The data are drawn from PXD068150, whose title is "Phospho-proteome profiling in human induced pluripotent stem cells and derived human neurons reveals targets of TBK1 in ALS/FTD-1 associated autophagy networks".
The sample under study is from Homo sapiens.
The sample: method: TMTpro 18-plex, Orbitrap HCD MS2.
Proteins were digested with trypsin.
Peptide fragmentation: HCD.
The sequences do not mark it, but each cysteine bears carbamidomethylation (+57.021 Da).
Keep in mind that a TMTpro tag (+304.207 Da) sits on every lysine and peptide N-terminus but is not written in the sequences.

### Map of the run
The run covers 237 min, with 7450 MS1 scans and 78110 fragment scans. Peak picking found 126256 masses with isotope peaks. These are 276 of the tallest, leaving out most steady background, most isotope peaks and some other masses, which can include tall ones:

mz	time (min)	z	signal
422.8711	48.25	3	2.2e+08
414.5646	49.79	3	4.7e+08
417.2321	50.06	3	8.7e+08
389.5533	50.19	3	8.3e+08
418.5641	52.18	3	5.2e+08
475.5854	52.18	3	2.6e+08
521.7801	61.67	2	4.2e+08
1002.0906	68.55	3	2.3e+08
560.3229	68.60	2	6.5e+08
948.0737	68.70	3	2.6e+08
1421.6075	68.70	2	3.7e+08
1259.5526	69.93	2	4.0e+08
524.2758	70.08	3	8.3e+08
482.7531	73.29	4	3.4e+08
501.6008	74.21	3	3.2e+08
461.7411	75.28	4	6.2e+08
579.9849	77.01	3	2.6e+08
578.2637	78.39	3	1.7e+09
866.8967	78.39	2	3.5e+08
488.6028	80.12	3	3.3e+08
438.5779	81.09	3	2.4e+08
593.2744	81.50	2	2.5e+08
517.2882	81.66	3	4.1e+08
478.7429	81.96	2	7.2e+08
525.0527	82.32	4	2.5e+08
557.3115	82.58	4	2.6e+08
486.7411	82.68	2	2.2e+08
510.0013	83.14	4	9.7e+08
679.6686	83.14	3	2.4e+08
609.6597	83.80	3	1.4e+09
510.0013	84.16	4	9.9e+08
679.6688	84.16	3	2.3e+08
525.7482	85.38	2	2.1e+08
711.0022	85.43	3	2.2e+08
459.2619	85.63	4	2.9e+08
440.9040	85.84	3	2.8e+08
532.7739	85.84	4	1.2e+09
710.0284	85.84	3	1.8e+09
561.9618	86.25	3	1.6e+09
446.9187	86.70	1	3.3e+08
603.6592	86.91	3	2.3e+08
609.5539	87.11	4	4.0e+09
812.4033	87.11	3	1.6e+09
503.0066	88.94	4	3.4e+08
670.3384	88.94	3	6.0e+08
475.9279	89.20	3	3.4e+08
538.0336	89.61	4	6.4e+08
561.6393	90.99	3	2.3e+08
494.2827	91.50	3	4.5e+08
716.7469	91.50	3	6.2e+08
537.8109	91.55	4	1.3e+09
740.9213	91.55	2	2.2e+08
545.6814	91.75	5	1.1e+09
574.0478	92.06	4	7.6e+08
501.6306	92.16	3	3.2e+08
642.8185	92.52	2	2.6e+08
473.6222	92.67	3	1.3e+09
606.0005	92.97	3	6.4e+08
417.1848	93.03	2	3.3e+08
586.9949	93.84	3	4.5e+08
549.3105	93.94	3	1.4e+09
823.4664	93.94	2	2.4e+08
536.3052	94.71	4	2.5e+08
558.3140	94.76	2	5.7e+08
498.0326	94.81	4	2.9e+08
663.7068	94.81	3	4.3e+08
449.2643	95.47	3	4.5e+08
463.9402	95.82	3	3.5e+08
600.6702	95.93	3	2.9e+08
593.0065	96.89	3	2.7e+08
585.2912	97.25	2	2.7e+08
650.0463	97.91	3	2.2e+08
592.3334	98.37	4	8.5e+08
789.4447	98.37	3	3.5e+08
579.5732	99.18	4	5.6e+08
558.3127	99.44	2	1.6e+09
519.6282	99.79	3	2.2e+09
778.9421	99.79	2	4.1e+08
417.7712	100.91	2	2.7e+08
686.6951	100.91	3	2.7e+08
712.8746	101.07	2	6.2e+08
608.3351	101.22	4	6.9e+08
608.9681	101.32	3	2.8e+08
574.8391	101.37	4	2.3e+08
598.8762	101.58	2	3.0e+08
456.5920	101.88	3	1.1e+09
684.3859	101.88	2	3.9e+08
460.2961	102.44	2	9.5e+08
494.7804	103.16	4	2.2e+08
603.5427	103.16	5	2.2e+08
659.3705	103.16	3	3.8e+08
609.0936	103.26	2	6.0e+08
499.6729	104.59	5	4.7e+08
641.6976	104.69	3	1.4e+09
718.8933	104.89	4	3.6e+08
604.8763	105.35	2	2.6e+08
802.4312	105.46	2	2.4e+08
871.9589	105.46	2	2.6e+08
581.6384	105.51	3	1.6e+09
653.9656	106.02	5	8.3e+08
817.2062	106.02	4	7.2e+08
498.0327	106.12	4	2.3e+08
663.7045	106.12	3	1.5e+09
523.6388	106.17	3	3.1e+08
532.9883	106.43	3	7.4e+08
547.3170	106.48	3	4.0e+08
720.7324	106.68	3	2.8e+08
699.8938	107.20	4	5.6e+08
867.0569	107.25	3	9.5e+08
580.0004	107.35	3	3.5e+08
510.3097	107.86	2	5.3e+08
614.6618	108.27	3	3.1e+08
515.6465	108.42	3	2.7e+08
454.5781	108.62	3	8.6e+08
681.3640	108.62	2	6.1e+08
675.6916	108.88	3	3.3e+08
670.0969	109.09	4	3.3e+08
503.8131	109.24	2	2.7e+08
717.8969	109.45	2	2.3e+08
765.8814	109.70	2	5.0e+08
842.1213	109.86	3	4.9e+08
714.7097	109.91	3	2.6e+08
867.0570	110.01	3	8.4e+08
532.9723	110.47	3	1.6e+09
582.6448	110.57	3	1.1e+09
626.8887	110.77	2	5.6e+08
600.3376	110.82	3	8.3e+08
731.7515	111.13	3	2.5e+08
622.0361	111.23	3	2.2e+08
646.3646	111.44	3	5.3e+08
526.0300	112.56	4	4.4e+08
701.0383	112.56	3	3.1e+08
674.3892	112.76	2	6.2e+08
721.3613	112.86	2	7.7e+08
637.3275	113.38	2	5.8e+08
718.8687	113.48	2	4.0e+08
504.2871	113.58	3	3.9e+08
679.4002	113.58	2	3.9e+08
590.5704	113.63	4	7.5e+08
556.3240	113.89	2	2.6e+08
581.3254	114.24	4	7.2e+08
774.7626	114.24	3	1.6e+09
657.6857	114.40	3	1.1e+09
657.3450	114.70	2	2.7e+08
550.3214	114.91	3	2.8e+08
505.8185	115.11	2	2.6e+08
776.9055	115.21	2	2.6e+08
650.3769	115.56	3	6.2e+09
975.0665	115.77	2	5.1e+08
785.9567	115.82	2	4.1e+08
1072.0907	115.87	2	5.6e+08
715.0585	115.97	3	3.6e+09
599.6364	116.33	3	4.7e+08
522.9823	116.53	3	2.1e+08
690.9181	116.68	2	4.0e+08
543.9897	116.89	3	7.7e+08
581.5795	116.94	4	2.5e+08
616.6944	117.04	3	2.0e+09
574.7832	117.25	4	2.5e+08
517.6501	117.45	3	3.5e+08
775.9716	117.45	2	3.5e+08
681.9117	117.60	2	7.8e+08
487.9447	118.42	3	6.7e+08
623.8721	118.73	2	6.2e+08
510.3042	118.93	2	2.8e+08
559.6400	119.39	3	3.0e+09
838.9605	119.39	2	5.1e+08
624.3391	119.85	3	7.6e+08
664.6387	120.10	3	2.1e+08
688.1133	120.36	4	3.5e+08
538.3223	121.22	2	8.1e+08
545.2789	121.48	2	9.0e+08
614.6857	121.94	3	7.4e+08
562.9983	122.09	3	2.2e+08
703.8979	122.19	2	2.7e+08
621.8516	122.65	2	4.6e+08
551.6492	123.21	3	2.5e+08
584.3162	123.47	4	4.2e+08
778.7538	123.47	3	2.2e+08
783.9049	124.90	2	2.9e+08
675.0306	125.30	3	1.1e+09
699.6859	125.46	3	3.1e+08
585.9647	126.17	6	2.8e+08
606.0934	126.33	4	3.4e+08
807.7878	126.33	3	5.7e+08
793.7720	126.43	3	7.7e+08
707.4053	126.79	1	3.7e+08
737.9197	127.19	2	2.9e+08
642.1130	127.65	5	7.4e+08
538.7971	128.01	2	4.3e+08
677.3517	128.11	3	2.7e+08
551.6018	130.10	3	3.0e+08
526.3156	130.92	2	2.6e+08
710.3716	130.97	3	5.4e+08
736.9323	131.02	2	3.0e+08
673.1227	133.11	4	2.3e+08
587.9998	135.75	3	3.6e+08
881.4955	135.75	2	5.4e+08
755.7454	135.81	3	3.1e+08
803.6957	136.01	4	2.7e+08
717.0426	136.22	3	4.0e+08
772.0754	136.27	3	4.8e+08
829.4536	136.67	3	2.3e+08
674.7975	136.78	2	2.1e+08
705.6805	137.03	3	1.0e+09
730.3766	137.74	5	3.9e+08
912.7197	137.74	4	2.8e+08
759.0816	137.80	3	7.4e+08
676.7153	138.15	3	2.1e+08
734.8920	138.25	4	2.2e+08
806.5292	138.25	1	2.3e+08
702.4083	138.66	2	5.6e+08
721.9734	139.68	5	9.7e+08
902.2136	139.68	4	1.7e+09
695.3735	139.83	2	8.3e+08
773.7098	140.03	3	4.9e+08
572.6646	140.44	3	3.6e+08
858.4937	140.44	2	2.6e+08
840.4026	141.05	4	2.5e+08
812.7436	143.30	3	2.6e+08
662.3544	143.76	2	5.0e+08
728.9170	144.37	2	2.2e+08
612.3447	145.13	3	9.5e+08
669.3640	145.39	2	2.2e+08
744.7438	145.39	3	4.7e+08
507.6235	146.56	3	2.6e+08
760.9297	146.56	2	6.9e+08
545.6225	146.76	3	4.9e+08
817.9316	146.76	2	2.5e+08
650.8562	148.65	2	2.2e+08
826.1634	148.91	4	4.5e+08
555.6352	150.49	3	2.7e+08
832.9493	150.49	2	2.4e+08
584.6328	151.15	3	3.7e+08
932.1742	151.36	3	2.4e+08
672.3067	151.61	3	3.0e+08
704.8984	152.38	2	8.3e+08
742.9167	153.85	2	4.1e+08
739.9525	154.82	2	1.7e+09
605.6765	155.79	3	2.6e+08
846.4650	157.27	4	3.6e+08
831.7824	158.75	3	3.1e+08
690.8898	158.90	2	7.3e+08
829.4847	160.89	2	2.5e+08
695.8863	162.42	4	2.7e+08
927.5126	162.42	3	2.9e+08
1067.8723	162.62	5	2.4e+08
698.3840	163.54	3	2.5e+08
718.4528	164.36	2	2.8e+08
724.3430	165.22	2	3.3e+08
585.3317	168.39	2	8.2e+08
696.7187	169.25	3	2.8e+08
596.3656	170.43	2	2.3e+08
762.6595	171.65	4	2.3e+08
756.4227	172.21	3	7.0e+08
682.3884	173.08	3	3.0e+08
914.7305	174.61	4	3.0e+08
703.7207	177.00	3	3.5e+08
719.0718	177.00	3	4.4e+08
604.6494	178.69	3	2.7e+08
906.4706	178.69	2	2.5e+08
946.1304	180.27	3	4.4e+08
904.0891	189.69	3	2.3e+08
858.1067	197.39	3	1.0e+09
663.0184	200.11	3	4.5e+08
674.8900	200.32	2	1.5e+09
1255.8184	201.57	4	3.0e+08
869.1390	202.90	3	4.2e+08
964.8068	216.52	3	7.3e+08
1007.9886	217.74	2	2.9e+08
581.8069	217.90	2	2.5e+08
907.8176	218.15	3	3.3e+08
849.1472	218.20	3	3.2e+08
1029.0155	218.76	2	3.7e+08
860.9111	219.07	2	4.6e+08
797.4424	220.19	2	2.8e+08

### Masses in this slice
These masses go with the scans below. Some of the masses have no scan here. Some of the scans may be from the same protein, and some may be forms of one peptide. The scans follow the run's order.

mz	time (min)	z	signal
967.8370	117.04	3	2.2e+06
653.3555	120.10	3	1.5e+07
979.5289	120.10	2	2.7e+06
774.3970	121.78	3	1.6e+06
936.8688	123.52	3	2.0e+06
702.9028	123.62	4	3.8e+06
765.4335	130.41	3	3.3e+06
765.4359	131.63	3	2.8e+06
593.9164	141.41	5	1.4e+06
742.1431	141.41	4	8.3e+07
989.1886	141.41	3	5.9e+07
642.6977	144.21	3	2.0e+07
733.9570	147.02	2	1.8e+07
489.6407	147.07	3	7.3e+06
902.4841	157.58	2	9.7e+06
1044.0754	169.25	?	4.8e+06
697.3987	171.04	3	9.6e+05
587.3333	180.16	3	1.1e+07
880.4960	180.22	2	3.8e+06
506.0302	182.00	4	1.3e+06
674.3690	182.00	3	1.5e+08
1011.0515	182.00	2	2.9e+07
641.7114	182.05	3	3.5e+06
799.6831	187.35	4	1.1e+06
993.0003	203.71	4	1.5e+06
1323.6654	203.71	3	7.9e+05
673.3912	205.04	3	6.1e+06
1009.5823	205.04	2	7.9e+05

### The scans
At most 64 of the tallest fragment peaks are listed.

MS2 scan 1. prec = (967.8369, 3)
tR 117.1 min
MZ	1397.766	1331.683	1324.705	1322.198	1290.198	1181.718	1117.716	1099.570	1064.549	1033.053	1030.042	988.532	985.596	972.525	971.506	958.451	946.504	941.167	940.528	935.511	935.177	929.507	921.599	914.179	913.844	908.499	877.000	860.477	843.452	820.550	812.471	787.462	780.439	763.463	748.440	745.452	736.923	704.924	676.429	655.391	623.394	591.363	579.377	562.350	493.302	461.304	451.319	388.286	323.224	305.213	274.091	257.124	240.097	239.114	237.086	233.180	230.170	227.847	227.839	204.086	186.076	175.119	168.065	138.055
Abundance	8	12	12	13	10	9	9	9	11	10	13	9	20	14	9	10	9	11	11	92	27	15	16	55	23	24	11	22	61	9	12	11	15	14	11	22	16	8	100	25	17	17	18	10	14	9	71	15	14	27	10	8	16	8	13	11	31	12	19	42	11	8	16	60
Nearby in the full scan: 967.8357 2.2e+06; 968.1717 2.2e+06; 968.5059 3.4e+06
Assigned peaks: {"y1": 451.32, "y2": 579.38, "y3": 676.43, "y5": 958.45, "b3": 985.60, "b3++": 493.30, "b5": 1181.72, "b5++": 591.36, "b6++": 655.39, "b7++": 736.92, "b8++": 780.44, "b10++": 908.50, "b11++": 972.53, "b12++": 1030.04, "y2-NH3": 562.35, "y4-H3PO4": 745.45, "y5-H3PO4": 860.48, "y6-H3PO4": 988.53, "y9-H3PO4": 1331.68, "b2-CH4SO": 820.55, "b3-CH4SO": 921.60, "b5-CH4SO": 1117.72, "b13-H3PO4++": 1064.55, "parent-H3PO4+++": 935.18, "parent-CH4SO+++": 946.50, "intact tag": 305.21}
Assignment: M(ox)KTPVQYSQQQN(deam)S(ph)PQK 90%
Source protein: Proliferation marker protein Ki-67 (MKI67, P46013)

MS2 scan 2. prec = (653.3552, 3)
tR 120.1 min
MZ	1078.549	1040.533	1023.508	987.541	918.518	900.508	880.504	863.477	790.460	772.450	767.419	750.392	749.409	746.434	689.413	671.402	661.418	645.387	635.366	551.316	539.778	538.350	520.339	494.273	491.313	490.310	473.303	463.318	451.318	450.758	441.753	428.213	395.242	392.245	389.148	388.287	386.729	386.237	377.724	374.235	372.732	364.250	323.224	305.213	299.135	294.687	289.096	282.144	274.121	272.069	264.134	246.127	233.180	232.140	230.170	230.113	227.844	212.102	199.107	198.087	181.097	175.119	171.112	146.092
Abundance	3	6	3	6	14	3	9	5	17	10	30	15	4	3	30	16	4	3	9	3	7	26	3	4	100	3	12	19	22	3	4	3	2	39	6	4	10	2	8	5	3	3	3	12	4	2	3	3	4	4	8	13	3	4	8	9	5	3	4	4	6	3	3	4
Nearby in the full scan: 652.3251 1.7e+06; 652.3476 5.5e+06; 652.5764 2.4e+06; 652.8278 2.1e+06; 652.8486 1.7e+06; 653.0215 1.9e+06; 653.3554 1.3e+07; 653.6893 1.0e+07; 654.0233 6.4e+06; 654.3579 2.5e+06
Assigned peaks: {"y1": 451.32, "y2": 538.35, "y4": 767.42, "y5": 880.50, "y6": 1040.53, "b1": 392.25, "b2": 491.31, "b4": 689.41, "b5": 790.46, "b6": 918.52, "b7": 1078.55, "y2-H2O": 520.34, "y3-NH3": 635.37, "y4-H2O": 749.41, "y4-NH3": 750.39, "y5-NH3": 863.48, "y6-NH3": 1023.51, "b2-H2O": 473.30, "b4-H2O": 671.40, "b5-H2O": 772.45, "b6-H2O": 900.51, "a1": 364.25, "a2": 463.32, "a4": 661.42, "int. PT-CO": 171.11, "int. PT-H2O": 181.10, "int. PT": 199.11, "int. TQ-H2O": 212.10, "int. TQ": 230.11, "int. CL-CO": 246.13, "int. CL": 274.12, "int. QC": 289.10, "int. CLD": 389.15, "int. PTTQ": 428.21, "intact tag": 305.21}
Assignment: SVPTTQCLDNSK 99%
Source protein: Proliferation marker protein Ki-67 (MKI67, P46013)

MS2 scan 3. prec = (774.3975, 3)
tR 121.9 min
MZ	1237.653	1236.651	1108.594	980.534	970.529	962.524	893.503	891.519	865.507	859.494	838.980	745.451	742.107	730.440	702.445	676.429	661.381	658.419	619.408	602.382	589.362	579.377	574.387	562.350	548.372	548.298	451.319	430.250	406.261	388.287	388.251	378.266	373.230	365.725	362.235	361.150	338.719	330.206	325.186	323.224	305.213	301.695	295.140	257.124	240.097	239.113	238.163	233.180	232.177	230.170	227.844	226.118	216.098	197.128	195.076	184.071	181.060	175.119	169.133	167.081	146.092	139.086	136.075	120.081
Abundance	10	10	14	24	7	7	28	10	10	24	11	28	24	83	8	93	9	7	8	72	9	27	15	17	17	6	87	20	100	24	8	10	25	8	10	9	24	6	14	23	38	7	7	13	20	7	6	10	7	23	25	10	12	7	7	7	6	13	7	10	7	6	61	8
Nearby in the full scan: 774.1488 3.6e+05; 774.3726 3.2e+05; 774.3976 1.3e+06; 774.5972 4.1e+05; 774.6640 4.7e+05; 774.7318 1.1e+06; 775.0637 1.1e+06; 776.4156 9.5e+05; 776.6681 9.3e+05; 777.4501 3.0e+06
Against scan 1, this peptide measures about 580.32 Da lighter. Recurring here: scan 1's y1, y2 and y3.
Assigned peaks: {"y1": 451.32, "y2": 579.38, "y3": 676.43, "y3++": 338.72, "b1": 406.26, "b3": 602.38, "b4": 730.44, "b5": 893.50, "b6": 980.53, "b7": 1108.59, "b8": 1236.65, "y2-NH3": 562.35, "y3-H2O": 658.42, "y3-NH3++": 330.21, "y4-H3PO4": 745.45, "y4-H3PO4++": 373.23, "y5-H3PO4": 859.49, "y5-H3PO4++": 430.25, "b6-H2O": 962.52, "a1": 378.27, "a3": 574.39, "a4": 702.45, "a5": 865.51, "int. PV-CO": 169.13, "int. PV": 197.13, "int. SQ": 216.10, "int. PQ": 226.12, "int. QQ": 257.12, "int. PVQ": 325.19, "imm. Y": 136.08, "intact tag": 305.21, "b8 iso1": 1237.65}
Assignment: TPVQYSQQQNS(ph)PQK 99%
Source protein: Proliferation marker protein Ki-67 (MKI67, P46013)

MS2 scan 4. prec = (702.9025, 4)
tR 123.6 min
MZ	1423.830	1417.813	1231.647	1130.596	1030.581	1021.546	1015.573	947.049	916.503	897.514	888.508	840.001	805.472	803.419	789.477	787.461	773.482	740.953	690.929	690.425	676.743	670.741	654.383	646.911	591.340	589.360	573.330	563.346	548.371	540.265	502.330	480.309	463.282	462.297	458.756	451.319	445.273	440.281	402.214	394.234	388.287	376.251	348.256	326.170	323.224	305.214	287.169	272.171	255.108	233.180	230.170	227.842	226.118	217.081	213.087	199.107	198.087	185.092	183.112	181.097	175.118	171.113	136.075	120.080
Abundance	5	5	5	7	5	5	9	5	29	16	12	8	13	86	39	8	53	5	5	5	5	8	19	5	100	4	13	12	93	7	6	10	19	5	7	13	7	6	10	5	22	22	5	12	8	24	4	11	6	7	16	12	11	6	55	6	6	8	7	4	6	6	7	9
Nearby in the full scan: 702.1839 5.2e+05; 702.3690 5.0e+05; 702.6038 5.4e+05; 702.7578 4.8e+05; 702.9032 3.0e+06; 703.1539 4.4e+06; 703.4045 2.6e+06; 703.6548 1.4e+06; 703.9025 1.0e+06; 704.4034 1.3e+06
Assigned peaks: {"y1": 451.32, "y2": 548.37, "y4": 773.48, "y6++": 646.91, "y7++": 690.43, "y8++": 740.95, "y9++": 789.48, "y10++": 840.00, "y11++": 897.51, "y12++": 947.05, "b1": 376.25, "b2": 463.28, "b3": 591.34, "b5": 803.42, "b6": 916.50, "b7": 1015.57, "b8": 1130.60, "b9": 1231.65, "y11-H2O++": 888.51, "b2-H2O": 445.27, "b3-H2O": 573.33, "a1": 348.26, "a3": 563.35, "int. TP-CO": 171.11, "int. TP-H2O": 181.10, "int. PD-CO": 185.09, "int. TP": 199.11, "int. PD": 213.09, "int. DT": 217.08, "int. QP": 226.12, "int. PDL": 326.17, "int. PDLVD": 540.27, "int. PTSSK": 805.47, "intact tag": 305.21, "y7++ iso1": 690.93}
Assignment: ASQPDLVDTPTSSKPQPK 99%
Source protein: Proliferation marker protein Ki-67 (MKI67, P46013)

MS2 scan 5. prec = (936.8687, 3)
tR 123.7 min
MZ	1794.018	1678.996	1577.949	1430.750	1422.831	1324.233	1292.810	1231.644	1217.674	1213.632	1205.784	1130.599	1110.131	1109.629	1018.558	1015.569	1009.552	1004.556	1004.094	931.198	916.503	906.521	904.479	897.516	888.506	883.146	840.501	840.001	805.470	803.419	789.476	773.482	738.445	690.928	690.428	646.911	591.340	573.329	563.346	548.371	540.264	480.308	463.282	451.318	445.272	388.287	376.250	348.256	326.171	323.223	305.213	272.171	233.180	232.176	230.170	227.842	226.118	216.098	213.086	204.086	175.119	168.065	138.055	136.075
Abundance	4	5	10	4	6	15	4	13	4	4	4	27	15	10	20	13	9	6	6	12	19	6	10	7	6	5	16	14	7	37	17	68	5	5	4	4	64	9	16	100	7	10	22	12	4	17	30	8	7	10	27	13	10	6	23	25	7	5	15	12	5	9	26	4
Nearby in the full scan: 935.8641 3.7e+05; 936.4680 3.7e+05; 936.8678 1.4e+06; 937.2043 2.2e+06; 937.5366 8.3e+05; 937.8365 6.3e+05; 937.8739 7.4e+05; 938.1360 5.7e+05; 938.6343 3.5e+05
Same neutral mass as scan 4, at another charge and at about the same time. Recurring here: that scan's y1, y2, y4, y6++, y7++, y9++, y10++ and y11++.
Assigned peaks: {"y1": 451.32, "y2": 548.37, "y4": 773.48, "y5": 1205.78, "y6": 1292.81, "y6++": 646.91, "y7++": 690.43, "y9": 1577.95, "y9++": 789.48, "y10": 1679.00, "y10++": 840.00, "y11": 1794.02, "y11++": 897.52, "y15++": 1109.63, "b1": 376.25, "b2": 463.28, "b3": 591.34, "b5": 803.42, "b6": 916.50, "b7": 1015.57, "b8": 1130.60, "b9": 1231.64, "b14++": 1018.56, "y11-H2O++": 888.51, "b2-H2O": 445.27, "b3-H2O": 573.33, "b9-H2O": 1213.63, "b14-H2O++": 1009.55, "a1": 348.26, "a3": 563.35, "parent-NH3+++": 931.20, "int. PD": 213.09, "int. SQ": 216.10, "int. QP": 226.12, "int. PDL": 326.17, "int. PDLVD": 540.26, "int. PTSSK": 805.47, "intact tag": 305.21, "y7++ iso1": 690.93, "y10++ iso1": 840.50, "y15++ iso1": 1110.13}
Assignment: ASQPDLVDTPTSSKPQPK 99%
Source protein: Proliferation marker protein Ki-67 (MKI67, P46013)

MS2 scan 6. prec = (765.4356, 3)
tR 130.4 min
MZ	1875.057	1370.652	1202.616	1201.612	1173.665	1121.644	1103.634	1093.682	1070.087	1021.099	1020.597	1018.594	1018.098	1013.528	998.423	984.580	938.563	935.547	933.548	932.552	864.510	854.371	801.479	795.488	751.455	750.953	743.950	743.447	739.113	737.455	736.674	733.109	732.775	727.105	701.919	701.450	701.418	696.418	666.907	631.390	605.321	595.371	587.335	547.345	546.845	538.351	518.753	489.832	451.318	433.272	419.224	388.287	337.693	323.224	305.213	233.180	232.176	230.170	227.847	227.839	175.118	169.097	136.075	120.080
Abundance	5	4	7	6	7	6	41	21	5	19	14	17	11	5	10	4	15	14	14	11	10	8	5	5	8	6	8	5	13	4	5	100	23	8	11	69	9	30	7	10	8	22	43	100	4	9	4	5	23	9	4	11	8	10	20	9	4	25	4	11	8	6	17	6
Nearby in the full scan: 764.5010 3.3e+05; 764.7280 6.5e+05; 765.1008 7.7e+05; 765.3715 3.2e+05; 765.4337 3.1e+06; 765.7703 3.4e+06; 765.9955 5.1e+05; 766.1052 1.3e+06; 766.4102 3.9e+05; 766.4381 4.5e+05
Assigned peaks: {"y1": 451.32, "y2": 538.35, "y3": 595.37, "y4": 696.42, "y5": 795.49, "y9": 1201.61, "b1": 433.27, "b3++": 489.83, "b4": 1093.68, "b4++": 547.35, "b6++": 631.39, "b7++": 666.91, "y6-H3PO4": 864.51, "y7-H3PO4": 935.55, "y9-H3PO4": 1103.63, "b8-H3PO4++": 701.42, "b9-H3PO4++": 750.95, "b10-H3PO4++": 801.48, "parent-H3PO4+++": 732.78, "intact tag": 305.21, "b8-H3PO4++ iso1": 701.92, "b9-H3PO4++ iso1": 751.46, "y9 iso1": 1202.62}
Assignment: QKLDPAAS(ph)VTGSK 99%
Source protein: Proliferation marker protein Ki-67 (MKI67, P46013)

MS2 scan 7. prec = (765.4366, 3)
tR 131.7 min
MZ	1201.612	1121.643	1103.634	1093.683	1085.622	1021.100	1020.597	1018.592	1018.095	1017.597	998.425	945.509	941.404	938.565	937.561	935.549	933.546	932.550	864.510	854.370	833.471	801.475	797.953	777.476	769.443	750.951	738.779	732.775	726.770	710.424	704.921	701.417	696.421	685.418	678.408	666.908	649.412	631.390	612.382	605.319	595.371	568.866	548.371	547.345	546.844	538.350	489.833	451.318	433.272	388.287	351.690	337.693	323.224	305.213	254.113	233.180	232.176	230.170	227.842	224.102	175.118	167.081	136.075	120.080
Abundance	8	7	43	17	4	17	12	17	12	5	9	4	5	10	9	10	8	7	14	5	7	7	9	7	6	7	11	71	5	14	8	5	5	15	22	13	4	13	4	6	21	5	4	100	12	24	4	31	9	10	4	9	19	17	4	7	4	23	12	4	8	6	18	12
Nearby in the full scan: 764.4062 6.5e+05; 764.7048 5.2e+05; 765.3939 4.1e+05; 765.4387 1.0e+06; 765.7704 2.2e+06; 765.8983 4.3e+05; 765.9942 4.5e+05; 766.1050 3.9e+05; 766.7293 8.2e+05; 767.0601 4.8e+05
The same precursor as scan 6. Shared peaks include that scan's b4++, b6++, b7++, y1, y2, y3, y4 and y9.
Assigned peaks: {"y1": 451.32, "y2": 538.35, "y3": 595.37, "y4": 696.42, "y9": 1201.61, "b1": 433.27, "b3++": 489.83, "b4": 1093.68, "b4++": 547.35, "b6++": 631.39, "b7++": 666.91, "y4-H2O": 678.41, "y5-H2O": 777.48, "y6-H3PO4": 864.51, "y7-H3PO4": 935.55, "y9-H3PO4": 1103.63, "b8-H3PO4++": 701.42, "b9-H3PO4++": 750.95, "b10-H3PO4++": 801.48, "parent-H3PO4+++": 732.78, "intact tag": 305.21}
Assignment: QKLDPAAS(ph)VTGSK 75%; QKLDPAASVT(ph)GSK 25%
Source protein: Proliferation marker protein Ki-67 (MKI67, P46013)

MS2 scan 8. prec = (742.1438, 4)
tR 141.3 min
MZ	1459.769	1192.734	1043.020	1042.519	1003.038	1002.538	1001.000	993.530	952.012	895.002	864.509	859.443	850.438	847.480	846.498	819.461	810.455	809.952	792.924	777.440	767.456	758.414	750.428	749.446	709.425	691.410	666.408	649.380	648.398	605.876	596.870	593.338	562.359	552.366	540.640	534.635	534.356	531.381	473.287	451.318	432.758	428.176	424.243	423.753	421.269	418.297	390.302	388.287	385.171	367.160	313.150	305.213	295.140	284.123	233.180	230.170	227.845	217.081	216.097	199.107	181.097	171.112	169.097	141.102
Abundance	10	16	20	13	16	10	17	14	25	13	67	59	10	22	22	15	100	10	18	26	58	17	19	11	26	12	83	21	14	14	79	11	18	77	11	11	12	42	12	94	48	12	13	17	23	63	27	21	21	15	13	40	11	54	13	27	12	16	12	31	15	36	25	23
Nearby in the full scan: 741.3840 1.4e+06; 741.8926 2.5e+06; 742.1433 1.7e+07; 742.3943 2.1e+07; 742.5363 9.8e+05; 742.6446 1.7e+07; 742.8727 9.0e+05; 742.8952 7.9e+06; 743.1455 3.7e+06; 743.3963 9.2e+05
Assigned peaks: {"y1": 451.32, "y2": 552.37, "y3": 666.41, "y4": 767.46, "y5": 864.51, "y5++": 432.76, "b1": 418.30, "b2": 531.38, "b3": 691.41, "b4++": 562.36, "b7++": 758.41, "b9++": 859.44, "b12++": 1001.00, "y2-H2O": 534.36, "y3-H2O": 648.40, "y3-NH3": 649.38, "y4-H2O": 749.45, "y4-NH3": 750.43, "y5-H2O": 846.50, "y5-NH3": 847.48, "y5-H2O++": 423.75, "y5-NH3++": 424.24, "b5-H3PO4": 1192.73, "b5-H3PO4++": 596.87, "b7-H3PO4++": 709.43, "b8-H2O++": 792.92, "b9-H3PO4++": 810.46, "b9-H2O++": 850.44, "b12-H3PO4++": 952.01, "b13-H3PO4++": 1002.54, "b13-H2O++": 1042.52, "b13-NH3++": 1043.02, "a1": 390.30, "int. PA-CO": 141.10, "int. PA": 169.10, "int. TP-CO": 171.11, "int. TP-H2O": 181.10, "int. TP": 199.11, "int. QS": 216.10, "int. DT": 217.08, "int. DPA": 284.12, "int. PQS-H2O": 295.14, "int. PQS": 313.15, "int. PADT": 385.17, "int. PQSD": 428.18, "int. CK": 593.34, "intact tag": 305.21, "b13-H3PO4++ iso1": 1003.04}
Assignment: ILCKS(ph)PQSDPADTPTNTK 99%
Source protein: Proliferation marker protein Ki-67 (MKI67, P46013)

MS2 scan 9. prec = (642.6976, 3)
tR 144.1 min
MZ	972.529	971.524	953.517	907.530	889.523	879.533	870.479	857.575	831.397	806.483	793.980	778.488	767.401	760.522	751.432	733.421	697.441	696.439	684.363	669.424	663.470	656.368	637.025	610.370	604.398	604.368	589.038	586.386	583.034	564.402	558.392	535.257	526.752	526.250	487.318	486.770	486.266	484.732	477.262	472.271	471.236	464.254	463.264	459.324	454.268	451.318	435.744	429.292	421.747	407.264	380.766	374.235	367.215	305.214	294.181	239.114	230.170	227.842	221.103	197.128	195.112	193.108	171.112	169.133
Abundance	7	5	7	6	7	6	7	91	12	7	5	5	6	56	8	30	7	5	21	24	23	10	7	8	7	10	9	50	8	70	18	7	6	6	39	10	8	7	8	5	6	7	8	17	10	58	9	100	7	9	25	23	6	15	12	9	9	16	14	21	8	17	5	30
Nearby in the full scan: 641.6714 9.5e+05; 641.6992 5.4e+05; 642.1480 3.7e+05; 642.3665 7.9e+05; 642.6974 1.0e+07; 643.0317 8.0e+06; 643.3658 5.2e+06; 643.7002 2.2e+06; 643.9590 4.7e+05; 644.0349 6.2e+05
Assigned peaks: {"y1": 451.32, "y2": 564.40, "y3": 663.47, "y4": 760.52, "y4++": 380.77, "y5": 857.58, "y5++": 429.29, "b3": 684.36, "b4": 831.40, "b5++": 484.73, "b6++": 535.26, "b2-H3PO4": 487.32, "b3-H3PO4": 586.39, "b4-H3PO4": 733.42, "b4-CH4SO": 767.40, "b5-H3PO4": 870.48, "b5-H3PO4++": 435.74, "b6-H3PO4": 971.52, "b6-H3PO4++": 486.27, "b6-H2O++": 526.25, "a3": 656.37, "parent-NH3+++": 637.03, "int. PV-CO": 169.13, "int. PP": 195.11, "int. PV": 197.13, "int. HT-H2O": 221.10, "int. HT": 239.11, "int. PPV": 294.18, "int. PPVL": 407.26, "intact tag": 305.21, "b6-H3PO4++ iso1": 486.77, "b6-H2O++ iso1": 526.75}
Assignment: S(ph)LVM(ox)HTPPVLK 99%
Source protein: Proliferation marker protein Ki-67 (MKI67, P46013)

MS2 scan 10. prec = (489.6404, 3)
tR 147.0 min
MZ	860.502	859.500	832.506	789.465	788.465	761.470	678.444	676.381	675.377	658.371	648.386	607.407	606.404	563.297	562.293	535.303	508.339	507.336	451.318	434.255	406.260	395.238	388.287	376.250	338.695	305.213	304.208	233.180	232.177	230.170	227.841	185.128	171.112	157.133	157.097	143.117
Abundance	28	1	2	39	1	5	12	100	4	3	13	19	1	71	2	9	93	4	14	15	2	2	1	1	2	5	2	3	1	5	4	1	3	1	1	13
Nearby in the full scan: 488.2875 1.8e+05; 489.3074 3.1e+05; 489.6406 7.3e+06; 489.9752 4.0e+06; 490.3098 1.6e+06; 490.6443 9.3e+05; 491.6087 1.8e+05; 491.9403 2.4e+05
Assigned peaks: {"y1": 451.32, "y2": 508.34, "y3": 607.41, "y3++": 304.21, "y4": 678.44, "b1": 434.26, "b2": 563.30, "b3": 676.38, "b4": 789.47, "b5": 860.50, "b3-H2O": 658.37, "a1": 406.26, "a2": 535.30, "a3": 648.39, "a4": 761.47, "a5": 832.51, "int. AV-CO": 143.12, "int. VG": 157.10, "int. LA-CO": 157.13, "int. AV": 171.11, "int. LA": 185.13, "intact tag": 305.21}
Assignment: EELLAVGK 99%
Source protein: Proliferation marker protein Ki-67 (MKI67, P46013)

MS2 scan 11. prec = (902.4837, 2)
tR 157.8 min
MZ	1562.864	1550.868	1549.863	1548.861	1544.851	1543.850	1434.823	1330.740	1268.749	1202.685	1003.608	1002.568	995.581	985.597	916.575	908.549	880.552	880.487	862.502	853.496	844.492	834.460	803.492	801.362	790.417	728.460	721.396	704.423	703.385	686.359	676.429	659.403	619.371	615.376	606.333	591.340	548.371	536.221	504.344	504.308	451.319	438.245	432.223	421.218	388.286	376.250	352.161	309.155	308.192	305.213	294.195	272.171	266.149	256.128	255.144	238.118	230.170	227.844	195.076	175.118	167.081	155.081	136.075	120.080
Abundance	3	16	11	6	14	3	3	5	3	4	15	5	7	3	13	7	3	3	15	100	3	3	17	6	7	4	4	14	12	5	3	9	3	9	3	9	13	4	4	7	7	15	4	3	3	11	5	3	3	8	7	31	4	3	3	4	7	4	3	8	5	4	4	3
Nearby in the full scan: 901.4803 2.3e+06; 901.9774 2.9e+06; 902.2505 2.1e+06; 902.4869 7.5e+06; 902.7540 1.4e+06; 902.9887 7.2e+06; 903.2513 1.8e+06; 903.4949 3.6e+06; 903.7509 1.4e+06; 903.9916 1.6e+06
Assigned peaks: {"y1": 175.12, "y2": 272.17, "y4": 536.22, "y7": 801.36, "b1": 376.25, "b2": 504.31, "b3": 591.34, "b4": 704.42, "b5": 803.49, "b6": 916.58, "b7": 1003.61, "b10": 1268.75, "y2-NH3": 255.14, "y4-H3PO4": 438.25, "y6-H3PO4": 606.33, "y7-H3PO4": 703.39, "y8-H3PO4": 790.42, "y10-H3PO4": 1002.57, "y12-H3PO4": 1202.69, "y13-H3PO4": 1330.74, "b7-H2O": 985.60, "b12-H3PO4": 1434.82, "a4": 676.43, "parent-H3PO4++": 853.50, "int. PPA": 266.15, "intact tag": 305.21}
Assignment: AQSLVISPPAPS(ph)PR 99%
Source protein: Proliferation marker protein Ki-67 (MKI67, P46013)

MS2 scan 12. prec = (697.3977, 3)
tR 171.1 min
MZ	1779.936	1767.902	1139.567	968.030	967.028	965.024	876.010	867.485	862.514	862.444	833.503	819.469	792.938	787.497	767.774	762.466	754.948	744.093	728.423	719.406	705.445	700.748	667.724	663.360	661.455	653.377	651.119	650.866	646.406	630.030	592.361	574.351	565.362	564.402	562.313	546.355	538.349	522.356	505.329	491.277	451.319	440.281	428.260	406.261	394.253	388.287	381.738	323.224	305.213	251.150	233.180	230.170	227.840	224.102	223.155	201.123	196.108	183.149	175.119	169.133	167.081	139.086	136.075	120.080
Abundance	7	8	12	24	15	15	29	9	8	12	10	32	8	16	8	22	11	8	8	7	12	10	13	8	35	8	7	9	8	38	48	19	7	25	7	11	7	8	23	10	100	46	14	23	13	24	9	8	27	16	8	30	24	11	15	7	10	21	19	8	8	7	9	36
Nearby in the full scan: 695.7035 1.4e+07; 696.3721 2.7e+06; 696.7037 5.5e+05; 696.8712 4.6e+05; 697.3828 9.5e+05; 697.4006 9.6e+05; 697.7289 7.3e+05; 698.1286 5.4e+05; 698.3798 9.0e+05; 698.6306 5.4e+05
Assigned peaks: {"y1": 175.12, "y5": 653.38, "y9": 1139.57, "b7++": 719.41, "b8++": 792.94, "imm. F": 120.08, "intact tag": 305.21}
Assignment: KVDVEEEFFALR 40%
Source protein: Proliferation marker protein Ki-67 (MKI67, P46013), if the peptide is right

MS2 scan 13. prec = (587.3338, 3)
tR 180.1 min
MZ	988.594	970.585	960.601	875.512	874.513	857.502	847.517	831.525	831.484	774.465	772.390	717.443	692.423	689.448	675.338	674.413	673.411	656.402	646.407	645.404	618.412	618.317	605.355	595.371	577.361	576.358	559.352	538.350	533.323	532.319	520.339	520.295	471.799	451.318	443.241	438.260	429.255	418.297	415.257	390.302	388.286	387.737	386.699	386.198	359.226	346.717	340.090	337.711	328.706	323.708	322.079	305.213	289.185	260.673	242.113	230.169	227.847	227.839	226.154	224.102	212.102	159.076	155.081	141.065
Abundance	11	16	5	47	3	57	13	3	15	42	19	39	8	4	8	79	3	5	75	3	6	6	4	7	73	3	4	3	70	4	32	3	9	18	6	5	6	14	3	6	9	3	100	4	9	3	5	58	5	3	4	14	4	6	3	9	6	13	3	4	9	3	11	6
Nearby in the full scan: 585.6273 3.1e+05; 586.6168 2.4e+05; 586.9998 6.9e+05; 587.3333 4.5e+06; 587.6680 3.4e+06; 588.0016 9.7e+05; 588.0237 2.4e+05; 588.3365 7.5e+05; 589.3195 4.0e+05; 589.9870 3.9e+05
Assigned peaks: {"y1": 451.32, "y2": 618.32, "y3": 675.34, "y4": 772.39, "y4++": 386.70, "y5++": 443.24, "b1": 418.30, "b2": 533.32, "b3": 646.41, "b4": 717.44, "b5": 774.47, "b6": 875.51, "b7": 988.59, "y2-H3PO4": 520.34, "y2-H3PO4++": 260.67, "y3-H3PO4": 577.36, "y3-H3PO4++": 289.19, "y4-H3PO4": 674.41, "y4-H3PO4++": 337.71, "b6-H2O": 857.50, "b7-H2O": 970.59, "a1": 390.30, "a3": 618.41, "a4": 689.45, "a6": 847.52, "a7": 960.60, "int. GT-H2O": 141.07, "int. PG": 155.08, "int. GT": 159.08, "int. PGS(ph)": 322.08, "intact tag": 305.21}
Assignment: LDLAGTLPGS(ph)K 99%
Source protein: Proliferation marker protein Ki-67 (MKI67, P46013)

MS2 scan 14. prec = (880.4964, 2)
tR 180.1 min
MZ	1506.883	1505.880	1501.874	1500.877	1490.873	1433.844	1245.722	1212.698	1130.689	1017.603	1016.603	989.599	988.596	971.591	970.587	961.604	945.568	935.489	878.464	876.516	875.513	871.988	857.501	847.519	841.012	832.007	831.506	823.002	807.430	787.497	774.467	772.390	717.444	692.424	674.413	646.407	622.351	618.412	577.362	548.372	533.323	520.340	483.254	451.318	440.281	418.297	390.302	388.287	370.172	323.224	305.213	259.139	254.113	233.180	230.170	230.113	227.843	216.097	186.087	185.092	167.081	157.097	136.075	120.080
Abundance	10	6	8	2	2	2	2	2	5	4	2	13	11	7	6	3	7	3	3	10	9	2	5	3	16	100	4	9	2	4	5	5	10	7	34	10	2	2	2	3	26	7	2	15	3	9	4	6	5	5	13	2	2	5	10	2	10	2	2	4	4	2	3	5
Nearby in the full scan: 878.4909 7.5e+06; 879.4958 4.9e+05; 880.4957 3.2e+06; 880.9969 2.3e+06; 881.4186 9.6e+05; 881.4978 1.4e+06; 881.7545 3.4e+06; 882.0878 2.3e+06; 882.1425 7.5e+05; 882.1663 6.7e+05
Same neutral mass as scan 13, in a different charge state and at about the same time. Recurring here: scan 13's b2, b3, b4, b5, b6, b7, y1 and y4.
Assigned peaks: {"y1": 451.32, "y4": 772.39, "b1": 418.30, "b2": 533.32, "b3": 646.41, "b4": 717.44, "b5": 774.47, "b6": 875.51, "b7": 988.60, "y2-H3PO4": 520.34, "y3-H3PO4": 577.36, "y4-H3PO4": 674.41, "y5-H3PO4": 787.50, "y7-H3PO4": 945.57, "y8-H3PO4": 1016.60, "b6-H2O": 857.50, "b7-H2O": 970.59, "a1": 390.30, "a3": 618.41, "a6": 847.52, "parent-H3PO4++": 831.51, "parent-NH3++": 871.99, "int. AGT": 230.11, "intact tag": 305.21, "b7 iso1": 989.60}
Assignment: LDLAGTLPGS(ph)K 99%
Source protein: Proliferation marker protein Ki-67 (MKI67, P46013)

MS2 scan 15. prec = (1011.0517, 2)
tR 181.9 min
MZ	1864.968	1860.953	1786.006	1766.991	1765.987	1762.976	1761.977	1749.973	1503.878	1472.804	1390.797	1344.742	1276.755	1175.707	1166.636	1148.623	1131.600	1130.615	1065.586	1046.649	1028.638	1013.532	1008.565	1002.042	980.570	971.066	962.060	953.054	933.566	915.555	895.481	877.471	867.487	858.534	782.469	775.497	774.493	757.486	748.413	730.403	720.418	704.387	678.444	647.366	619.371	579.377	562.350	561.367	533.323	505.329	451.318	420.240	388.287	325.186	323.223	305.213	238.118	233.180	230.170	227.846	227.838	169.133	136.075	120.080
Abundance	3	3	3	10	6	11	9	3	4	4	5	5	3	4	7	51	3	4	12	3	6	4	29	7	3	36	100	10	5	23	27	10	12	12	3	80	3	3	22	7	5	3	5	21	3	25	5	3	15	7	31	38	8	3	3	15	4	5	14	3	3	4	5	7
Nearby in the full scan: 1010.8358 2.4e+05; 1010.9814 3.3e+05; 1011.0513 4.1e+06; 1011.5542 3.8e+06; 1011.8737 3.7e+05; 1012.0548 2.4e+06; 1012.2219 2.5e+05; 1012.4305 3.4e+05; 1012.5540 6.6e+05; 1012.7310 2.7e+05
Assigned peaks: {"y1": 451.32, "y2": 579.38, "y3": 678.44, "y4": 775.50, "y6": 1013.53, "b1": 420.24, "b2": 533.32, "b3": 647.37, "b4": 748.41, "b5": 895.48, "b6": 1008.57, "b7": 1065.59, "y2-H2O": 561.37, "y2-NH3": 562.35, "y4-H2O": 757.49, "y5-H3PO4": 858.53, "y6-H3PO4": 915.56, "y7-H3PO4": 1028.64, "y8-H3PO4": 1175.71, "y9-H3PO4": 1276.76, "y10-H3PO4": 1390.80, "y11-H3PO4": 1503.88, "b4-H2O": 730.40, "b5-H2O": 877.47, "b8-H3PO4": 1148.62, "b10-H3PO4": 1344.74, "b11-H3PO4": 1472.80, "a2": 505.33, "a3": 619.37, "a4": 720.42, "a5": 867.49, "a6": 980.57, "parent-H3PO4++": 962.06, "parent-H2O++": 1002.04, "int. PVQ": 325.19, "imm. F": 120.08, "intact tag": 305.21}
Assignment: DINTFLGT(ph)PVQK 99%
Source protein: Proliferation marker protein Ki-67 (MKI67, P46013)

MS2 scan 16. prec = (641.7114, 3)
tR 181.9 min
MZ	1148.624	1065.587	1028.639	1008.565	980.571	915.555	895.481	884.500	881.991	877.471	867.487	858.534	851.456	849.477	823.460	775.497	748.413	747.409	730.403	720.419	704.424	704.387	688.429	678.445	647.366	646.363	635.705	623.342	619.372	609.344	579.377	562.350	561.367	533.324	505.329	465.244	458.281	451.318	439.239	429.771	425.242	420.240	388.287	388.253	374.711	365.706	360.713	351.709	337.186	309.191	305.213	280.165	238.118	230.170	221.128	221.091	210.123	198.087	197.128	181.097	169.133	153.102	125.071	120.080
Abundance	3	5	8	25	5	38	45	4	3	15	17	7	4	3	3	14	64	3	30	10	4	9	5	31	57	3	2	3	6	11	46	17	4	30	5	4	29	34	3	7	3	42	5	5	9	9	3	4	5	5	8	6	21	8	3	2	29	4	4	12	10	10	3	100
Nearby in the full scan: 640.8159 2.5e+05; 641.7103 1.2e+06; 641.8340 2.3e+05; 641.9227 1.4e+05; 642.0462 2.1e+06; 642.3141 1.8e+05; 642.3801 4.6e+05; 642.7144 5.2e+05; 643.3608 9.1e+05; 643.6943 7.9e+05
Against scan 15, the neutral mass is about 97.98 Da lighter. Recurring here: that scan's b4, b5, b6, b7, y1, y2, y3 and y4. Moved by the same mass: scan 15's y6 to 915.56.
Assigned peaks: {"y1": 451.32, "y2": 579.38, "y3": 678.45, "y4": 775.50, "y4++": 388.25, "y5": 858.53, "y5++": 429.77, "y6": 915.56, "y6++": 458.28, "y7": 1028.64, "b1": 420.24, "b2": 533.32, "b3": 647.37, "b4": 748.41, "b5": 895.48, "b6": 1008.57, "b7": 1065.59, "b8": 1148.62, "y2-H2O": 561.37, "y2-NH3": 562.35, "b4-H2O": 730.40, "b5-H2O": 877.47, "a2": 505.33, "a3": 619.37, "a4": 720.42, "a5": 867.49, "a6": 980.57, "parent-H2O+++": 635.71, "int. T(-h2o)P-CO": 153.10, "int. PV-CO": 169.13, "int. T(-h2o)P": 181.10, "int. PV": 197.13, "int. GT(-h2o)P": 238.12, "int. T(-h2o)PV": 280.17, "int. GT(-h2o)PV": 337.19, "imm. F": 120.08, "intact tag": 305.21}
Assignment: DINTFLGT(-h2o)PVQK 90%
Source protein: Proliferation marker protein Ki-67 (MKI67, P46013)

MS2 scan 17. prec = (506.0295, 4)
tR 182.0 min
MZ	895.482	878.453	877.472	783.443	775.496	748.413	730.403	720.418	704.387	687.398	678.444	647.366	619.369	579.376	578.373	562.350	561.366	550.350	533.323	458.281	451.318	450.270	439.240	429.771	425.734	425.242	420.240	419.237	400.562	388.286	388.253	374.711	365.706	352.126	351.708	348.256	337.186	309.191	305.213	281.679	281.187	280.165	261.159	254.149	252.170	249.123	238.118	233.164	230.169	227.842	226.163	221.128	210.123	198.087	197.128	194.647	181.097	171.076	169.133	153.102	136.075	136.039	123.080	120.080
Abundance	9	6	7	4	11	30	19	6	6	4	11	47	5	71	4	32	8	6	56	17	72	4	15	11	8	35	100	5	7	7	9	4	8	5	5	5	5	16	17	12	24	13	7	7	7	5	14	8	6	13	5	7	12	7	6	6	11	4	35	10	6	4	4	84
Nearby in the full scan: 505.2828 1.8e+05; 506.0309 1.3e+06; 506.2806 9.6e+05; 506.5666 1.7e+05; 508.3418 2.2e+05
Same neutral mass as scan 15, in a different charge state and at about the same time. The peaks in common include scan 15's b2, b3, b4, b5, y1, y2, y3 and y4.
Assigned peaks: {"y1": 451.32, "y1++": 226.16, "y2": 579.38, "y3": 678.44, "y4": 775.50, "y4++": 388.25, "b1": 420.24, "b2": 533.32, "b3": 647.37, "b4": 748.41, "b5": 895.48, "y2-H2O": 561.37, "y2-NH3": 562.35, "y2-NH3++": 281.68, "y5-H3PO4++": 429.77, "y6-H3PO4++": 458.28, "b4-H2O": 730.40, "b5-H2O": 877.47, "b5-NH3": 878.45, "a3": 619.37, "a4": 720.42, "int. PV-CO": 169.13, "int. PV": 197.13, "int. TF-CO": 221.13, "int. FL-CO": 233.16, "int. TF": 249.12, "int. FL": 261.16, "int. LGT(ph)": 352.13, "imm. F": 120.08, "intact tag": 305.21}
Assignment: DINTFLGT(ph)PVQK 99%
Source protein: Proliferation marker protein Ki-67 (MKI67, P46013)

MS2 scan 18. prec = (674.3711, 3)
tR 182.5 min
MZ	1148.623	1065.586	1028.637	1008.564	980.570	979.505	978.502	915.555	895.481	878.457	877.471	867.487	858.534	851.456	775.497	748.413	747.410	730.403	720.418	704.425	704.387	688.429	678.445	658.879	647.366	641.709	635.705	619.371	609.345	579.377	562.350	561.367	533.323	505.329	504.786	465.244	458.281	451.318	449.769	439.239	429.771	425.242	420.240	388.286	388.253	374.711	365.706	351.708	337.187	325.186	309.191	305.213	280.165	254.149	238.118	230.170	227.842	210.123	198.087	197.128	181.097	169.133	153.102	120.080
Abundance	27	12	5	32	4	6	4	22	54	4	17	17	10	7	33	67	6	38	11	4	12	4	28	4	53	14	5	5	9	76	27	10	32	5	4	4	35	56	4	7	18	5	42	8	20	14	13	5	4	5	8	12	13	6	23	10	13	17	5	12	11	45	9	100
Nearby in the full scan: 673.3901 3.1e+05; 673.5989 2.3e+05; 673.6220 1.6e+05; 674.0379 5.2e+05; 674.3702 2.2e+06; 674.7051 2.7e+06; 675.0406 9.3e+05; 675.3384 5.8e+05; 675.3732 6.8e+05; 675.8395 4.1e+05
The same neutral mass as scan 17, in a different charge state and at about the same time. Shared peaks include scan 17's b3, b4, b5, y1, y2, y3, y4 and y4++.
Assigned peaks: {"y1": 451.32, "y2": 579.38, "y3": 678.45, "y4": 775.50, "y4++": 388.25, "b1": 420.24, "b2": 533.32, "b3": 647.37, "b4": 748.41, "b5": 895.48, "b6": 1008.56, "b7": 1065.59, "y2-H2O": 561.37, "y2-NH3": 562.35, "y5-H3PO4": 858.53, "y5-H3PO4++": 429.77, "y6-H3PO4": 915.56, "y6-H3PO4++": 458.28, "y7-H3PO4": 1028.64, "b4-H2O": 730.40, "b5-H2O": 877.47, "b5-NH3": 878.46, "b8-H3PO4": 1148.62, "a2": 505.33, "a3": 619.37, "a4": 720.42, "a5": 867.49, "a6": 980.57, "parent-H3PO4+++": 641.71, "int. PV-CO": 169.13, "int. PV": 197.13, "int. PVQ": 325.19, "imm. F": 120.08, "intact tag": 305.21}
Assignment: DINTFLGT(ph)PVQK 99%
Source protein: Proliferation marker protein Ki-67 (MKI67, P46013)

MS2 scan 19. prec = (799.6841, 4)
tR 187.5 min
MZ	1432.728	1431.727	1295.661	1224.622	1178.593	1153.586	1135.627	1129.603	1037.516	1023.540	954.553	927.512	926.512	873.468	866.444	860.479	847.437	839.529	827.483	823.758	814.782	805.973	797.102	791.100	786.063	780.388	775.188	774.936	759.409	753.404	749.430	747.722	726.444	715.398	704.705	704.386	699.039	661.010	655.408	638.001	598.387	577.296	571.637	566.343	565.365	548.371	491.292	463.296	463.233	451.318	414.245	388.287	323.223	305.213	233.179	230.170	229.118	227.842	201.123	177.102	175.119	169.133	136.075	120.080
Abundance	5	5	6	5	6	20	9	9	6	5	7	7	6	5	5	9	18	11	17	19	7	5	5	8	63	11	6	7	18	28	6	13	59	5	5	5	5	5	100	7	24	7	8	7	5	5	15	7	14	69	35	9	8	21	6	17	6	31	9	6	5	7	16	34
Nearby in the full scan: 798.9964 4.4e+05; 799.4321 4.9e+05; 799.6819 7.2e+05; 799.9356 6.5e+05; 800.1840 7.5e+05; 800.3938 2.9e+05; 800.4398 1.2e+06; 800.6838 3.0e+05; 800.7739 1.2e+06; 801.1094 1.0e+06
Assigned peaks: {"y1": 451.32, "y2": 598.39, "y3": 655.41, "y4": 726.44, "y5": 839.53, "y6": 954.55, "y15++": 1135.63, "b1": 491.29, "b4++": 463.23, "b8+++": 571.64, "b10+++": 638.00, "b12+++": 704.71, "b13+++": 747.72, "b14++": 1178.59, "b14+++": 786.06, "b15+++": 823.76, "b16+++": 847.44, "b17+++": 866.44, "y17-NH3++": 1295.66, "b4-H3PO4": 827.48, "b4-H3PO4++": 414.25, "b14-H3PO4++": 1129.60, "a1": 463.30, "parent-H3PO4++++": 774.94, "int. SL": 201.12, "int. DL": 229.12, "imm. F": 120.08, "intact tag": 305.21, "parent-H3PO4++++ iso1": 775.19}
Assignment: WPRT(ph)PKEEAQSLEDLAGFK with an M+1 precursor 99%
Source protein: Proliferation marker protein Ki-67 (MKI67, P46013)

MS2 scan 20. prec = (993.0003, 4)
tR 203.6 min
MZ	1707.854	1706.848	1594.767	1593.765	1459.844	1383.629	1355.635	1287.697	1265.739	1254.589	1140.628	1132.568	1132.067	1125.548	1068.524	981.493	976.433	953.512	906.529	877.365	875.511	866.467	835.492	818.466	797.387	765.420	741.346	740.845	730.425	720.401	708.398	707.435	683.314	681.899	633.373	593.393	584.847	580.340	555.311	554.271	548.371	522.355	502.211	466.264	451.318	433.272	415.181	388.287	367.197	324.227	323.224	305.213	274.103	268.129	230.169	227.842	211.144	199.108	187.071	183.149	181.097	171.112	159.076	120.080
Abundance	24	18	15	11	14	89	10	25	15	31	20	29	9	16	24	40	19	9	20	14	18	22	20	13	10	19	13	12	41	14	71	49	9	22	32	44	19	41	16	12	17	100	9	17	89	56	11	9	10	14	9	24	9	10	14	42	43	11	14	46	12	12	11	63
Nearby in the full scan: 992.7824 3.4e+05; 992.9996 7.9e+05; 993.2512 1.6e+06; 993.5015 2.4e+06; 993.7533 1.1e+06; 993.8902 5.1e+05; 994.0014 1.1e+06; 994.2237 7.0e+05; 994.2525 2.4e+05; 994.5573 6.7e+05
Assigned peaks: {"y1": 451.32, "y2": 522.36, "y3": 593.39, "y4": 707.44, "y5": 835.49, "y6": 906.53, "y8": 1140.63, "y9": 1287.70, "y19++": 1132.07, "b1": 433.27, "b2": 580.34, "b3": 708.40, "b4": 765.42, "b5": 866.47, "b6": 981.49, "b7": 1068.52, "b8": 1125.55, "b9": 1254.59, "b10": 1383.63, "b12": 1593.77, "b13": 1706.85, "y5-NH3": 818.47, "a10": 1355.64, "int. GT": 159.08, "int. PT-CO": 171.11, "int. PT-H2O": 181.10, "int. PL-CO": 183.15, "int. GE": 187.07, "int. PT": 199.11, "int. PL": 211.14, "int. GTD": 274.10, "int. PLL": 324.23, "int. PTSE": 415.18, "int. PTSES": 502.21, "imm. F": 120.08, "intact tag": 305.21, "b12 iso1": 1594.77, "b13 iso1": 1707.85}
Assignment: QFQGTDSGEEPLLPTSESFGGNVFFSAQNAAK 99%
Source protein: Proliferation marker protein Ki-67 (MKI67, P46013)

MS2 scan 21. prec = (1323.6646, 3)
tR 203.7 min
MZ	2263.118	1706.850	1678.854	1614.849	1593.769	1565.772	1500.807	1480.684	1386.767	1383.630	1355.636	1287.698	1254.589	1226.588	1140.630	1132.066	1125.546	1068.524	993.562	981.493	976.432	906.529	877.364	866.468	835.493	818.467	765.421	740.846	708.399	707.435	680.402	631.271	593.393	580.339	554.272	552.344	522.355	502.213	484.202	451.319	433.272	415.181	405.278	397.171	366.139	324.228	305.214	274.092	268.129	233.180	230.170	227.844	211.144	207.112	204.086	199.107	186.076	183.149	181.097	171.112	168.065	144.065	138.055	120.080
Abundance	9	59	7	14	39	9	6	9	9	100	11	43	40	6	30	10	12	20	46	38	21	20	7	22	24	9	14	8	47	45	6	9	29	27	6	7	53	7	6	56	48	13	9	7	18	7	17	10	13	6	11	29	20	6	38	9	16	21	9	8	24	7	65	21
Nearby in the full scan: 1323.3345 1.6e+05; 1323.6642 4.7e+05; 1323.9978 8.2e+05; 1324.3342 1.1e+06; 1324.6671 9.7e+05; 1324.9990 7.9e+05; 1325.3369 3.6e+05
The same neutral mass as scan 20, in a different charge state and at about the same time. The peaks in common include scan 20's y2, y3, y4, y5, y6, y8, y9 and y19++.
Assigned peaks: {"y1": 451.32, "y2": 522.36, "y3": 593.39, "y4": 707.44, "y5": 835.49, "y6": 906.53, "y7": 993.56, "y8": 1140.63, "y9": 1287.70, "y10": 1386.77, "y11": 1500.81, "y13": 1614.85, "y19": 2263.12, "y19++": 1132.07, "b1": 433.27, "b2": 580.34, "b3": 708.40, "b4": 765.42, "b5": 866.47, "b6": 981.49, "b7": 1068.52, "b8": 1125.55, "b9": 1254.59, "b10": 1383.63, "b11": 1480.68, "b12": 1593.77, "b13": 1706.85, "y5-NH3": 818.47, "a1": 405.28, "a2": 552.34, "a3": 680.40, "a9": 1226.59, "a10": 1355.64, "a12": 1565.77, "a13": 1678.85, "int. PT-CO": 171.11, "int. PT-H2O": 181.10, "int. PL-CO": 183.15, "int. PT": 199.11, "int. PL": 211.14, "int. PLL": 324.23, "int. PTSE": 415.18, "int. PTSES": 502.21, "imm. F": 120.08, "intact tag": 305.21}
Assignment: QFQGTDSGEEPLLPTSESFGGNVFFSAQNAAK 99%
Source protein: Proliferation marker protein Ki-67 (MKI67, P46013)

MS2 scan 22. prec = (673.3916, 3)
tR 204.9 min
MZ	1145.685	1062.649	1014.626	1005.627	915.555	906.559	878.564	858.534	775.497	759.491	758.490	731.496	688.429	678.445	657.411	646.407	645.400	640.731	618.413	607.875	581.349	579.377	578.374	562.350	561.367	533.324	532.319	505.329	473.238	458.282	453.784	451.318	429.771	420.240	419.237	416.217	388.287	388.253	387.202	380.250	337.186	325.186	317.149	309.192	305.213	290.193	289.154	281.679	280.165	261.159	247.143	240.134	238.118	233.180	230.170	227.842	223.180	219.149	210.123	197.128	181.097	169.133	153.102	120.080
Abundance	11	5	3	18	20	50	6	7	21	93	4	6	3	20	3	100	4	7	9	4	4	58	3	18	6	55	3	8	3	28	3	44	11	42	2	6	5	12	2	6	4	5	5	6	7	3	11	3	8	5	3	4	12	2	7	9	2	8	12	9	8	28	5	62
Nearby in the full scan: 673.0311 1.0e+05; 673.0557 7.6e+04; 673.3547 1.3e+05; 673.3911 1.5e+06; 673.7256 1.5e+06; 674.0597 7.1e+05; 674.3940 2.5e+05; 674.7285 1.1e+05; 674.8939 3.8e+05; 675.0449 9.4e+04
Assigned peaks: {"y1": 451.32, "y2": 579.38, "y2++": 290.19, "y3": 678.45, "y4": 775.50, "y4++": 388.25, "b1": 420.24, "b2": 533.32, "b3": 646.41, "b4": 759.49, "b5": 906.56, "b6": 1005.63, "b7": 1062.65, "y2-H2O": 561.37, "y2-NH3": 562.35, "y2-NH3++": 281.68, "y5-H3PO4": 858.53, "y5-H3PO4++": 429.77, "y6-H3PO4": 915.56, "y6-H3PO4++": 458.28, "y7-H3PO4": 1014.63, "y8-H3PO4++": 581.35, "b8-H3PO4": 1145.69, "a2": 505.33, "a3": 618.41, "a4": 731.50, "a5": 878.56, "parent-H3PO4+++": 640.73, "int. PV-CO": 169.13, "int. PV": 197.13, "int. FV-CO": 219.15, "int. FV": 247.14, "int. IF": 261.16, "int. PVQ": 325.19, "imm. F": 120.08, "intact tag": 305.21}
Assignment: DIIIFVGT(ph)PVQK 99%
Source protein: Proliferation marker protein Ki-67 (MKI67, P46013)

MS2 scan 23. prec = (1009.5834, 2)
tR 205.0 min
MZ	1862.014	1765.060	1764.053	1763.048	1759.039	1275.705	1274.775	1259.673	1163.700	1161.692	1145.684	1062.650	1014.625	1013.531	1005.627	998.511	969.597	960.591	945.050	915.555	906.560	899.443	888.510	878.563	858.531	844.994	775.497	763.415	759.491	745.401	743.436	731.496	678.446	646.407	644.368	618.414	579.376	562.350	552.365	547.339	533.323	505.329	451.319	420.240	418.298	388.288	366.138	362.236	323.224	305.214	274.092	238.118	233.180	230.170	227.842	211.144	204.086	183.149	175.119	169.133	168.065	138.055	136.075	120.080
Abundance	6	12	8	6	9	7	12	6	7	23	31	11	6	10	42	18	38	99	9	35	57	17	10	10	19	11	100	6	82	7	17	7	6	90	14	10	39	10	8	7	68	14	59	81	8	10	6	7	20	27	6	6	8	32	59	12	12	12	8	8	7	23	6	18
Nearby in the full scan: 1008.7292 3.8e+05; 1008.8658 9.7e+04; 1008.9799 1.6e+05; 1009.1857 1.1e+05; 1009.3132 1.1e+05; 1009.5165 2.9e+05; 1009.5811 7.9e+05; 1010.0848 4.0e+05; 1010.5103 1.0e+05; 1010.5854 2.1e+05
The same neutral mass as scan 22, at another charge and at about the same time. Recurring here: that scan's b4, b5, b6, b7, y1, y2, y3 and y4.
Assigned peaks: {"y1": 451.32, "y2": 579.38, "y3": 678.45, "y4": 775.50, "y6": 1013.53, "y8": 1259.67, "b1": 420.24, "b2": 533.32, "b3": 646.41, "b4": 759.49, "b5": 906.56, "b6": 1005.63, "b7": 1062.65, "y2-NH3": 562.35, "y5-H3PO4": 858.53, "y6-H3PO4": 915.56, "y7-H3PO4": 1014.63, "y8-H3PO4": 1161.69, "y9-H3PO4": 1274.78, "b8-H3PO4": 1145.68, "a2": 505.33, "a3": 618.41, "a4": 731.50, "a5": 878.56, "parent-H3PO4++": 960.59, "imm. F": 120.08, "intact tag": 305.21}
Assignment: DIIIFVGT(ph)PVQK 99%
Source protein: Proliferation marker protein Ki-67 (MKI67, P46013)

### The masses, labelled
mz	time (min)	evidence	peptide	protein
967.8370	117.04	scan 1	M(ox)KTPVQYSQQQN(deam)S(ph)PQK	MKI67
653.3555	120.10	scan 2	SVPTTQCLDNSK	MKI67
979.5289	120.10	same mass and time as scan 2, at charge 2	SVPTTQCLDNSK	MKI67
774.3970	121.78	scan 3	TPVQYSQQQNS(ph)PQK	MKI67
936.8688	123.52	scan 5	ASQPDLVDTPTSSKPQPK	MKI67
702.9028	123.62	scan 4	ASQPDLVDTPTSSKPQPK	MKI67
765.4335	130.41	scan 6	QKLDPAAS(ph)VTGSK	MKI67
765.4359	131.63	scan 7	QKLDPAAS(ph)VTGSK (site uncertain)	MKI67
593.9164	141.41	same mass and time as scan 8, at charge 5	ILCKS(ph)PQSDPADTPTNTK	MKI67
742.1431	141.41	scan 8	ILCKS(ph)PQSDPADTPTNTK	MKI67
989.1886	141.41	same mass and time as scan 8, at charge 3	ILCKS(ph)PQSDPADTPTNTK	MKI67
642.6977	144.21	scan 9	S(ph)LVM(ox)HTPPVLK	MKI67
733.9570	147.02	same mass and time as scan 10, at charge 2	EELLAVGK	MKI67
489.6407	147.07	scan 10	EELLAVGK	MKI67
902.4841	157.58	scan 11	AQSLVISPPAPS(ph)PR	MKI67
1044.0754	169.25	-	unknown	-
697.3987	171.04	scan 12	KVDVEEEFFALR (only a guess)	MKI67, if the peptide is right
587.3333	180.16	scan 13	LDLAGTLPGS(ph)K	MKI67
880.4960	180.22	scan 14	LDLAGTLPGS(ph)K	MKI67
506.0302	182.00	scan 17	DINTFLGT(ph)PVQK	MKI67
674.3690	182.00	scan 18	DINTFLGT(ph)PVQK	MKI67
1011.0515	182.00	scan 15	DINTFLGT(ph)PVQK	MKI67
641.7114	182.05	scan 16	DINTFLGT(-h2o)PVQK	MKI67
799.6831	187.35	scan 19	WPRT(ph)PKEEAQSLEDLAGFK with an M+1 precursor	MKI67
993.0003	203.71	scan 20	QFQGTDSGEEPLLPTSESFGGNVFFSAQNAAK	MKI67
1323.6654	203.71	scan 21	QFQGTDSGEEPLLPTSESFGGNVFFSAQNAAK	MKI67
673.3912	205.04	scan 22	DIIIFVGT(ph)PVQK	MKI67
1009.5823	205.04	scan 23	DIIIFVGT(ph)PVQK	MKI67

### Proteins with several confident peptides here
- Scans 1, 2, 3, 4, 5, 6, 7, 8, 9, 10, 11, 13, 14, 15, 16, 17, 18, 19, 20, 21, 22 and 23: 14 peptides of Proliferation marker protein Ki-67 (MKI67, P46013). These scans cover residues 220-231, 345-360, 538-548, 573-586, 787-818, 1036-1043, 1088-1106, 1198-1208, 1308-1319, 1440-1452, 1739-1756, 1794-1805 and 1857-1874 of its 3256 residues. Scan 12 may belong here too.